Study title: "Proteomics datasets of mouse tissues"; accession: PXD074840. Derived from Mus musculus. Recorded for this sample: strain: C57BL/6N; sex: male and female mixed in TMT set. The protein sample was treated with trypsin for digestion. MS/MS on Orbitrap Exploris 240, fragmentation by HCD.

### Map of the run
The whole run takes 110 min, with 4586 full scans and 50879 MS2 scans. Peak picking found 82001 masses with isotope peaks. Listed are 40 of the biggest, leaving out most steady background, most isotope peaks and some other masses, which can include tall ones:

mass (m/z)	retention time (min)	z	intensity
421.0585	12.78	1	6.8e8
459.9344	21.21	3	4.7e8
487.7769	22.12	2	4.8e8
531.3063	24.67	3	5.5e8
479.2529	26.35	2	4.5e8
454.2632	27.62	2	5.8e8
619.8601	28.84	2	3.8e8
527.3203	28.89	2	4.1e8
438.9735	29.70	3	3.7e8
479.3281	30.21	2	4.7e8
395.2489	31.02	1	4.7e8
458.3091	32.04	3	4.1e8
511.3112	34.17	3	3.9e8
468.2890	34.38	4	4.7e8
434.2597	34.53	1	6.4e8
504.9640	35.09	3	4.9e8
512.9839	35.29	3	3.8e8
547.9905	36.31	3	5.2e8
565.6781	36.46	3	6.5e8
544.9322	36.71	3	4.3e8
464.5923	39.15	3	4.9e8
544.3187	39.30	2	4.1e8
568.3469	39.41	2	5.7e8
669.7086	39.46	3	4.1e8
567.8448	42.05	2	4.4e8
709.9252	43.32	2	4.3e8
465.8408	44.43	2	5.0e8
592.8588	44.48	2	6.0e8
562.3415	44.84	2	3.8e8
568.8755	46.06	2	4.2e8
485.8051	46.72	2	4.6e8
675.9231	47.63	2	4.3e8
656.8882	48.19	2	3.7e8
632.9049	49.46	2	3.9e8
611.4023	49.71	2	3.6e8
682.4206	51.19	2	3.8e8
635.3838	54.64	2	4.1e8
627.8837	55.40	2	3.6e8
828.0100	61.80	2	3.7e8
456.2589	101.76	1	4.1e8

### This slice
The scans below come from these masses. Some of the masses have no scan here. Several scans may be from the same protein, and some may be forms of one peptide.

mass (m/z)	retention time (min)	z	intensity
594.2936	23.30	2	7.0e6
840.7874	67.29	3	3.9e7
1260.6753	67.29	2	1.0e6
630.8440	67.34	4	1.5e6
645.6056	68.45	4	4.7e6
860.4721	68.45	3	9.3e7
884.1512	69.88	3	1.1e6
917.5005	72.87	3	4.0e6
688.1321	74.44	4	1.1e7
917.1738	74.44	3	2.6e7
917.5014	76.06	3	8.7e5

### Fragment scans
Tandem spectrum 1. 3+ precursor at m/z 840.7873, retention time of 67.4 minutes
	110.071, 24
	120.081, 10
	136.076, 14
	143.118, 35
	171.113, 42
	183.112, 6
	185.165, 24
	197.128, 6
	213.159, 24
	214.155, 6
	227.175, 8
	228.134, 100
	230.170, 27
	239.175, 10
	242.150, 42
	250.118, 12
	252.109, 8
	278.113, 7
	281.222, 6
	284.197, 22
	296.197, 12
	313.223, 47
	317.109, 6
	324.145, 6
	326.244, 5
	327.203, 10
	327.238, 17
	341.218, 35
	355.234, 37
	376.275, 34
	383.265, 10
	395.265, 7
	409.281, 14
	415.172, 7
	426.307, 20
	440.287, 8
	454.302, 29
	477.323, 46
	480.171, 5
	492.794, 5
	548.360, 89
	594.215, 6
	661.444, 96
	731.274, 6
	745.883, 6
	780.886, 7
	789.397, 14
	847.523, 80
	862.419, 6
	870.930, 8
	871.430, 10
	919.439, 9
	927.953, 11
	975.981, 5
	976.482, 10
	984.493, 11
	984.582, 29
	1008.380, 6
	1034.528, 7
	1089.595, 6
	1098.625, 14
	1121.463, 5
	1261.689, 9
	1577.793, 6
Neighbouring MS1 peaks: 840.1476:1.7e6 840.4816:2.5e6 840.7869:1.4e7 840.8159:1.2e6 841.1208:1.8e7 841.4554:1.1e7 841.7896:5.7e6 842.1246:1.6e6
Interpretation: VAGLLVLNYSNDYNHWLATK(+229.16)
Probability correct: 0.99
From: Carbamoyl-phosphate synthase [ammonia], mitochondrial (Cps1, Q8C196)
Peak assignments: 110.071: imm. H; 136.076: imm. Y; 143.118: a2+; 171.113: b2+; 185.165: internal-LV-CO; 213.159: internal-LV; 227.175: internal-LL; 228.134: b3+; 230.170: cleaved tag; 242.150: internal-AGL; 250.118: internal-NY-CO; 252.109: internal-NH; 278.113: internal-NY; 284.197: internal-GLL; 313.223: a4+; 317.109: internal-SND; 324.145: internal-HW; 326.244: internal-LLV; 327.203: internal-VLN; 341.218: b4+; 355.234: internal-AGLL; 376.275: y1+; 383.265: internal-GLLV; 415.172: internal-YNH; 426.307: a5+; 440.287: internal-LVLN; 454.302: b5+; 477.323: y2+; 480.171: internal-YSND; 492.794: y6++; 548.360: y3+; 661.444: y4+; 745.883: y10++; 780.886: y11-NH3++; 789.397: y11++; 847.523: y5+; 862.419: y12-NH3++; 870.930: y12++; 871.430: y12++ M+1; 919.439: y13-NH3++; 927.953: y13++; 975.981: y14-NH3++; 976.482: y14-NH3++ M+1; 984.493: y14++; 984.582: y6+; 1098.625: y7+; 1261.689: y8+; 1577.793: y11+

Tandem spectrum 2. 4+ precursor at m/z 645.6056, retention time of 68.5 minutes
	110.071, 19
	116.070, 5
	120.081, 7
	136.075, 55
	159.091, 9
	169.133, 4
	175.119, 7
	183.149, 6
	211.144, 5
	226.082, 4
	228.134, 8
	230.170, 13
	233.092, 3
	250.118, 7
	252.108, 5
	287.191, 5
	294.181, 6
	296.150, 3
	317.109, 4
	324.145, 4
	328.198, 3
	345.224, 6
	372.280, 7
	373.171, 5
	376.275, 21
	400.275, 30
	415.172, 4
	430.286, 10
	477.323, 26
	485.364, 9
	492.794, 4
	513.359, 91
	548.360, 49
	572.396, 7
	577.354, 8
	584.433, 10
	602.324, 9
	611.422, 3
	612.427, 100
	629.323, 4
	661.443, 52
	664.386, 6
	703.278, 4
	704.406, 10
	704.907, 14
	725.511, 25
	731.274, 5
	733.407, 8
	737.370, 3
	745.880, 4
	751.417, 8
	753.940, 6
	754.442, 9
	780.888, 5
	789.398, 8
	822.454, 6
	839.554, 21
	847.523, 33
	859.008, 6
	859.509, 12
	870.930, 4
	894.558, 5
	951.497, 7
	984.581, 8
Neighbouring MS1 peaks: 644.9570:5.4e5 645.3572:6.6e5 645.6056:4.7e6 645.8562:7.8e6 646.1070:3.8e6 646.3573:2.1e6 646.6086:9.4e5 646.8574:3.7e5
Compared with scan 1, the neutral mass is about 59.05 Da heavier. Shared peaks include scan 1's y3+, y4+, y5+, y6+, y6++, y10++, y11++ and y12++. Shifted by that mass: scan 1's b3+ to 287.191 (b1+ here), b4+ to 400.275 (b2+ here), b5+ to 513.359 (b3+ here).
Interpretation: (+229.16)-GLLVLNYSNDYNHWLATK(+229.16)
Probability correct: 0.99
From: Carbamoyl-phosphate synthase [ammonia], mitochondrial (Cps1, Q8C196)
Peak assignments: 110.071: imm. H; 136.075: imm. Y; 159.091: imm. W; 228.134: internal-LN; 230.170: cleaved tag; 252.108: internal-NH; 287.191: b1+; 296.150: internal-HW-CO; 317.109: internal-SND; 324.145: internal-HW; 372.280: a2+; 376.275: y1+; 400.275: b2+; 415.172: internal-YNH; 477.323: y2+; 485.364: a3+; 492.794: y6++; 513.359: b3+; 548.360: y3+; 584.433: a4+; 612.427: b4+; 661.443: y4+; 725.511: b5+; 737.370: y10-NH3++; 745.880: y10++; 780.888: y11-NH3++; 789.398: y11++; 839.554: b6+; 847.523: y5+; 870.930: y12++; 984.581: y6+

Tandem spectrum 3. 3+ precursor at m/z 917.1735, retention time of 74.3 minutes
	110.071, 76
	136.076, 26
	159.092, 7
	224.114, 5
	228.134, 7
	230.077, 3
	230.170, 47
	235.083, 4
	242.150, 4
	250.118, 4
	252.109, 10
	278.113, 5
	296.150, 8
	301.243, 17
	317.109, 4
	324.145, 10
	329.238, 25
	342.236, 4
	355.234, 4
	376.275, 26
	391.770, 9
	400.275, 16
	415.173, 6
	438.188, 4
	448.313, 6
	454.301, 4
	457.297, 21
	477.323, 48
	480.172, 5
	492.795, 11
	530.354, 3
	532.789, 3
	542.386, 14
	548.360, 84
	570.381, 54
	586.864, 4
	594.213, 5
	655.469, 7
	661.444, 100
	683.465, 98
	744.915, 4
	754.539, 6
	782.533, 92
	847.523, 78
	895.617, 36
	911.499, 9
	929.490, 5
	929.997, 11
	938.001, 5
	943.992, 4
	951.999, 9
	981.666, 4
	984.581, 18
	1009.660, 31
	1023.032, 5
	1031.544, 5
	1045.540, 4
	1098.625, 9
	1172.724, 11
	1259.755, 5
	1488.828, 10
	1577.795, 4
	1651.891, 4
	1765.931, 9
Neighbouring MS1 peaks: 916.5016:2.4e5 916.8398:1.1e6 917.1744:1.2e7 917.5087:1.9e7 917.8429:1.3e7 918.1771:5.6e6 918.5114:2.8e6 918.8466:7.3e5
Against scan 1, the neutral mass is about 229.16 Da heavier. Shared peaks include that scan's y2+, y3+, y4+, y5+, y6+, y6++, y7+ and y11+. Moved by the same mass: scan 1's b2+ to 400.275, b3+ to 457.297, b4+ to 570.381, b5+ to 683.465.
Interpretation: (+229.16)-VAGLLVLNYSNDYNHWLATK(+229.16)
Probability correct: 0.99
From: Carbamoyl-phosphate synthase [ammonia], mitochondrial (Cps1, Q8C196)
Peak assignments: 110.071: imm. H; 136.076: imm. Y; 159.092: imm. W; 224.114: internal-NH-CO; 228.134: internal-LN; 230.077: internal-ND; 230.170: cleaved tag; 242.150: internal-AGL; 250.118: internal-NY-CO; 252.109: internal-NH; 278.113: internal-NY; 296.150: internal-HW-CO; 301.243: a1+; 317.109: internal-SND; 324.145: internal-HW; 329.238: b1+; 355.234: internal-AGLL; 376.275: y1+; 400.275: b2+; 415.173: internal-YNH; 438.188: internal-NHW; 457.297: b3+; 477.323: y2+; 480.172: internal-YSND; 492.795: y6++; 530.354: y3-H2O+; 542.386: a4+; 548.360: y3+; 570.381: b4+; 655.469: a5+; 661.444: y4+; 683.465: b5+; 754.539: a6+; 782.533: b6+; 847.523: y5+; 895.617: b7+; 911.499: prec-NH3+++; 951.999: b15++; 981.666: a8+; 984.581: y6+; 1009.660: b8+; 1098.625: y7+; 1172.724: b9+; 1259.755: b10+; 1488.828: b12+; 1577.795: y11+; 1651.891: b13+; 1765.931: b14+

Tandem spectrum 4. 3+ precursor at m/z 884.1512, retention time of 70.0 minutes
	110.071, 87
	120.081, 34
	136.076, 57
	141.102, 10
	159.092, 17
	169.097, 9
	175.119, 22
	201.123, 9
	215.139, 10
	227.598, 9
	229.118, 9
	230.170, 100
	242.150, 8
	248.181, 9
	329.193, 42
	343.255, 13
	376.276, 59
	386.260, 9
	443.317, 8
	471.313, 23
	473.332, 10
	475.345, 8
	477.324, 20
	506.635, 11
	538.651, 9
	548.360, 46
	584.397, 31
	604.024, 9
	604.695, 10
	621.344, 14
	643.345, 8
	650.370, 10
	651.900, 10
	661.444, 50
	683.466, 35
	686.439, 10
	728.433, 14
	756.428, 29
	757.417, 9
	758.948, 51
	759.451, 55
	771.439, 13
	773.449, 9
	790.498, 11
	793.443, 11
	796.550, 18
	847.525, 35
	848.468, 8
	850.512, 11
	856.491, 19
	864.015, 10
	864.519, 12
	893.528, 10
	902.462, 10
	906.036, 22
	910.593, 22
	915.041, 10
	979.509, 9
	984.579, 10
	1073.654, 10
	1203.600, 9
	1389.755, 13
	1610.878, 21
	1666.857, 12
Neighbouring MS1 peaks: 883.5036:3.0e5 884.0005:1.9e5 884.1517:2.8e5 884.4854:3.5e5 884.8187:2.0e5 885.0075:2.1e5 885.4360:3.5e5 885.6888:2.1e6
Relative to scan 2, the neutral mass is about 71.04 Da heavier. Recurring here: that scan's y1+, y2+, y3+, y4+, y5+ and y6+. Shifted by that mass: scan 2's b2+ to 471.313 (b3+ here), b3+ to 584.397 (b4+ here), b4+ to 683.466 (b5+ here), b5+ to 796.550 (b6+ here), b6+ to 910.593 (b7+ here).
Interpretation: (+229.16)-AGLLVLNYSNDYNHWLATK(+229.16)
Probability correct: 0.99
From: Carbamoyl-phosphate synthase [ammonia], mitochondrial (Cps1, Q8C196)
Peak assignments: 110.071: imm. H; 136.076: imm. Y; 159.092: imm. W; 230.170: cleaved tag; 376.276: y1+; 443.317: a3+; 471.313: b3+; 477.324: y2+; 548.360: y3+; 584.397: b4+; 661.444: y4+; 683.466: b5+; 796.550: b6+; 847.525: y5+; 902.462: b14++; 910.593: b7+; 984.579: y6+; 1073.654: b8+; 1389.755: b11+; 1666.857: b13+

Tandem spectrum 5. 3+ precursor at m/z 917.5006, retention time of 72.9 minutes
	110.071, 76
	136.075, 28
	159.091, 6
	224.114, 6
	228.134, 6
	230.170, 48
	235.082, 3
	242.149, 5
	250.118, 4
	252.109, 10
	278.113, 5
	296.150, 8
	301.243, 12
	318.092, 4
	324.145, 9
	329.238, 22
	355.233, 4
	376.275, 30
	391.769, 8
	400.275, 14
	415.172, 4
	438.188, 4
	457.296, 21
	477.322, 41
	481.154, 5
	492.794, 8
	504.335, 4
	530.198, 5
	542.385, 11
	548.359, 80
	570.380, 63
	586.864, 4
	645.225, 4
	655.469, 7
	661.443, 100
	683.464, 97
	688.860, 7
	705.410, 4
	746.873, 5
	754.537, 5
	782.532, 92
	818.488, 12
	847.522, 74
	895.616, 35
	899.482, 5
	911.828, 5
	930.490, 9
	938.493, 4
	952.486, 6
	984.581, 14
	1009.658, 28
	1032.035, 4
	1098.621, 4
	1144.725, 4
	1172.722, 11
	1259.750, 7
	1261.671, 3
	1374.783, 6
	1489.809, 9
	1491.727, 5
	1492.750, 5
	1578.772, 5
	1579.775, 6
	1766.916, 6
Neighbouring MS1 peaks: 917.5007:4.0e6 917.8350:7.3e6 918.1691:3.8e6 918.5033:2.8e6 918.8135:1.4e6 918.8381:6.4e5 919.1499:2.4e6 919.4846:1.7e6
Against scan 3, the neutral mass is about 0.98 Da heavier. The peaks in common include that scan's y1+, y2+, y3+, y4+, y5+, y6+, y6++ and y7+. Shifted by that mass, divided by the ion's charge: scan 3's b12+ to 1489.809, b14+ to 1766.916, b15++ to 952.486, y11+ to 1578.772.
Interpretation: (+229.16)-VAGLLVLNYSN(+0.98)DYNHWLATK(+229.16)
Probability correct: 0.99
From: Carbamoyl-phosphate synthase [ammonia], mitochondrial (Cps1, Q8C196)
Peak assignments: 110.071: imm. H; 136.075: imm. Y; 159.091: imm. W; 224.114: internal-NH-CO; 228.134: internal-LN; 230.170: cleaved tag; 242.149: internal-AGL; 250.118: internal-NY-CO; 252.109: internal-NH; 278.113: internal-NY; 296.150: internal-HW-CO; 301.243: a1+; 318.092: internal-SN(+0.98)D; 324.145: internal-HW; 329.238: b1+; 355.233: internal-AGLL; 376.275: y1+; 400.275: b2+; 415.172: internal-YNH; 438.188: internal-NHW; 457.296: b3+; 477.322: y2+; 481.154: internal-YSN(+0.98)D; 492.794: y6++; 530.198: internal-DYNH; 542.385: a4+; 548.359: y3+; 570.380: b4+; 655.469: a5+; 661.443: y4+; 683.464: b5+; 688.860: y9++; 754.537: a6+; 782.532: b6+; 847.522: y5+; 895.616: b7+; 911.828: prec-NH3+++; 952.486: b15++; 984.581: y6+; 1009.658: b8+; 1098.621: y7+; 1144.725: a9+; 1172.722: b9+; 1259.750: b10+; 1374.783: b11+; 1489.809: b12+; 1491.727: y10+; 1578.772: y11+; 1579.775: y11+ M+1; 1766.916: b14+

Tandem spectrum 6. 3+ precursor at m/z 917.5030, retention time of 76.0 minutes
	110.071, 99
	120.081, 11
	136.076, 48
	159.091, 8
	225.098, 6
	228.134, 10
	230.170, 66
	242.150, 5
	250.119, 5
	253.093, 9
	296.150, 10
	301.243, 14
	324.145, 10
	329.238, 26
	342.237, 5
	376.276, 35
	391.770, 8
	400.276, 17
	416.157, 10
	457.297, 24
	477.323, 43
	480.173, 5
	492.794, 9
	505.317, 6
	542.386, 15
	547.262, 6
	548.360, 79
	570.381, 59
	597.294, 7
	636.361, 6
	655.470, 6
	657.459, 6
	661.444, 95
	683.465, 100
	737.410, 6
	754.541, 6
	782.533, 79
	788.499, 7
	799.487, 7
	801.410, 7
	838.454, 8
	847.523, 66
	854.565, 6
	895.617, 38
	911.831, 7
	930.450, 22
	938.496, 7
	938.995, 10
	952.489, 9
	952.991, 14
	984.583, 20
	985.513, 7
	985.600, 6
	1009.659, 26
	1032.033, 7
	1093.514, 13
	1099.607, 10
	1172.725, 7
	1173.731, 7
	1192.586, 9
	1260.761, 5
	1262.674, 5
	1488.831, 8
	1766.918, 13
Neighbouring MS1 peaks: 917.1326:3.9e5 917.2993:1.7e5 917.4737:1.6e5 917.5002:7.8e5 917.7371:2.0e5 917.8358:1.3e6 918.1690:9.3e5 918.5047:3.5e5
The same precursor as scan 5, but 3 min later. A modification may sit on another residue here, which would move the fragments between the two sites. The peaks in common include that scan's b15++, y1+, y2+, y3+, y4+, y5+, y6+ and y6++.
Interpretation: (+229.16)-VAGLLVLNYSNDYN(+0.98)HWLATK(+229.16)
Probability correct: 0.99
From: Carbamoyl-phosphate synthase [ammonia], mitochondrial (Cps1, Q8C196)
Peak assignments: 110.071: imm. H; 136.076: imm. Y; 159.091: imm. W; 225.098: internal-N(+0.98)H-CO; 228.134: internal-LN; 230.170: cleaved tag; 242.150: internal-AGL; 253.093: internal-N(+0.98)H; 296.150: internal-HW-CO; 301.243: a1+; 324.145: internal-HW; 329.238: b1+; 376.276: y1+; 400.276: b2+; 416.157: internal-YN(+0.98)H; 457.297: b3+; 477.323: y2+; 480.173: internal-YSND; 492.794: y6++; 542.386: a4+; 548.360: y3+; 570.381: b4+; 655.470: a5+; 661.444: y4+; 683.465: b5+; 754.541: a6+; 782.533: b6+; 847.523: y5+; 895.617: b7+; 911.831: prec-NH3+++; 952.489: b15++; 952.991: b15++ M+1; 984.583: y6+; 1009.659: b8+; 1099.607: y7+; 1172.725: b9+; 1173.731: b9+ M+1; 1262.674: y8+; 1488.831: b12+; 1766.918: b14+

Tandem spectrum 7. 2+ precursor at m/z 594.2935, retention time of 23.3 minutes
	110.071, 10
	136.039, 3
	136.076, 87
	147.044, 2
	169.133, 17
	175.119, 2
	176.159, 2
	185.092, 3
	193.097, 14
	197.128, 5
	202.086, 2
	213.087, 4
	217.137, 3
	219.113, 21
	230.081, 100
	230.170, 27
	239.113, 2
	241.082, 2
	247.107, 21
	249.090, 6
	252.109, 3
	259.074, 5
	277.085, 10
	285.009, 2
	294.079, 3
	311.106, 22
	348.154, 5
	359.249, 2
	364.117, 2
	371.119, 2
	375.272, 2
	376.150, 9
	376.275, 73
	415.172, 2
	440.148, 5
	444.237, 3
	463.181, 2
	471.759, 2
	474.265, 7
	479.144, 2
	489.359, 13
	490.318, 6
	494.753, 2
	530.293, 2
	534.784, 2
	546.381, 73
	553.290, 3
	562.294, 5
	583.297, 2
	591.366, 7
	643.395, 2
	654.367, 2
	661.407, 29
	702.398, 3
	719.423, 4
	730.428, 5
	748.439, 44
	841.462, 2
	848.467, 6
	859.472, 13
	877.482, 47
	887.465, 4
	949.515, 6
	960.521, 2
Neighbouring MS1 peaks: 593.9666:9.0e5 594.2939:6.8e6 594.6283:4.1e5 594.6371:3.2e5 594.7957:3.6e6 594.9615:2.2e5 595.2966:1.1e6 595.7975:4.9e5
Interpretation: YM(+15.99)ESDGIK(+229.16)
Probability correct: 0.99
From: Carbamoyl-phosphate synthase [ammonia], mitochondrial (Cps1, Q8C196)
Peak assignments: 136.076: imm. Y; 230.170: cleaved tag; 247.107: b2-CH4SO+; 249.090: internal-M(+15.99)E-CO; 259.074: internal-M(+15.99)E-H2O; 277.085: internal-M(+15.99)E; 311.106: b2+; 359.249: y1-NH3+; 364.117: internal-M(+15.99)ES; 376.150: b3-CH4SO+; 376.275: y1+; 440.148: b3+; 463.181: b4-CH4SO+; 479.144: internal-M(+15.99)ESD; 489.359: y2+; 546.381: y3+; 562.294: prec-CH4SO++; 643.395: y4-H2O+; 661.407: y4+; 730.428: y5-H2O+; 748.439: y5+; 859.472: y6-H2O+; 877.482: y6+; 960.521: y7-CH4SO+

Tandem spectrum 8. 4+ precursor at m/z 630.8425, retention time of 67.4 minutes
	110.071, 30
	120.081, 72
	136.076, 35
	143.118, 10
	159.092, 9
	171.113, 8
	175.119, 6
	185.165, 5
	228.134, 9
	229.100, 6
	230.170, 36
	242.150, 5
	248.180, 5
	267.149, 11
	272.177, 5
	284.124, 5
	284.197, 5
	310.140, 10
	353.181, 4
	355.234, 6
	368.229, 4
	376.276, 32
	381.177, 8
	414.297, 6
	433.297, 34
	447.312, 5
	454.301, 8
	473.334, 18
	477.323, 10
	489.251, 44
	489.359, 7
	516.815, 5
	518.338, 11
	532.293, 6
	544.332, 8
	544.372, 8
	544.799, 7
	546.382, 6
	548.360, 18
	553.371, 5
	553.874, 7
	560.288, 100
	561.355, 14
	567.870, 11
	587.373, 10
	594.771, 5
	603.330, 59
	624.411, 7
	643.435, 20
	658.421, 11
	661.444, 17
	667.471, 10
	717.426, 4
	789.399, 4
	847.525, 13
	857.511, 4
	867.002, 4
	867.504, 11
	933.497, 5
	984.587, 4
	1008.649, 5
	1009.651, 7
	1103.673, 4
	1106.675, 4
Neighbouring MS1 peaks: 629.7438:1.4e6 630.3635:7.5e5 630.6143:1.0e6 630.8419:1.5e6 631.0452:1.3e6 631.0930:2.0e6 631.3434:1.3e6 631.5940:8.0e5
The same neutral mass as scan 1, in a different charge state and at about the same time. The peaks in common include that scan's b5+, y1+, y2+, y3+, y4+, y5+, y6+ and y11++.
Interpretation: VAGLLVLNYSNDYNHWLATK(+229.16)
Probability correct: 0.99
From: Carbamoyl-phosphate synthase [ammonia], mitochondrial (Cps1, Q8C196)
Peak assignments: 110.071: imm. H; 136.076: imm. Y; 143.118: a2+; 159.092: imm. W; 171.113: b2+; 228.134: b3+; 230.170: cleaved tag; 242.150: internal-AGL; 284.197: internal-GLL; 355.234: internal-AGLL; 376.276: y1+; 454.301: b5+; 477.323: y2+; 548.360: y3+; 553.371: b6+; 643.435: y4-H2O+; 661.444: y4+; 789.399: y11++; 847.525: y5+; 984.587: y6+

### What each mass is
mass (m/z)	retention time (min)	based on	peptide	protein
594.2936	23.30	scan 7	YM(+15.99)ESDGIK(+229.16)	Cps1
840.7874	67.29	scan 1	VAGLLVLNYSNDYNHWLATK(+229.16)	Cps1
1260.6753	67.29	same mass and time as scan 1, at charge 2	VAGLLVLNYSNDYNHWLATK(+229.16)	Cps1
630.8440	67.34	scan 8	VAGLLVLNYSNDYNHWLATK(+229.16)	Cps1
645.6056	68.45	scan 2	(+229.16)-GLLVLNYSNDYNHWLATK(+229.16)	Cps1
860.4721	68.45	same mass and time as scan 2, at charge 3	(+229.16)-GLLVLNYSNDYNHWLATK(+229.16)	Cps1
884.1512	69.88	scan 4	(+229.16)-AGLLVLNYSNDYNHWLATK(+229.16)	Cps1
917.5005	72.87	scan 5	(+229.16)-VAGLLVLNYSN(+0.98)DYNHWLATK(+229.16)	Cps1
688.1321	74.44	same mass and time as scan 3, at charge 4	(+229.16)-VAGLLVLNYSNDYNHWLATK(+229.16)	Cps1
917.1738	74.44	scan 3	(+229.16)-VAGLLVLNYSNDYNHWLATK(+229.16)	Cps1
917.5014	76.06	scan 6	(+229.16)-VAGLLVLNYSNDYN(+0.98)HWLATK(+229.16)	Cps1

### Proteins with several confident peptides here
- Scans 1, 2, 3, 4, 5, 6, 7 and 8: 4 peptides of Carbamoyl-phosphate synthase [ammonia], mitochondrial (Cps1, Q8C196). These scans cover residues 120-147 of its 1500 residues.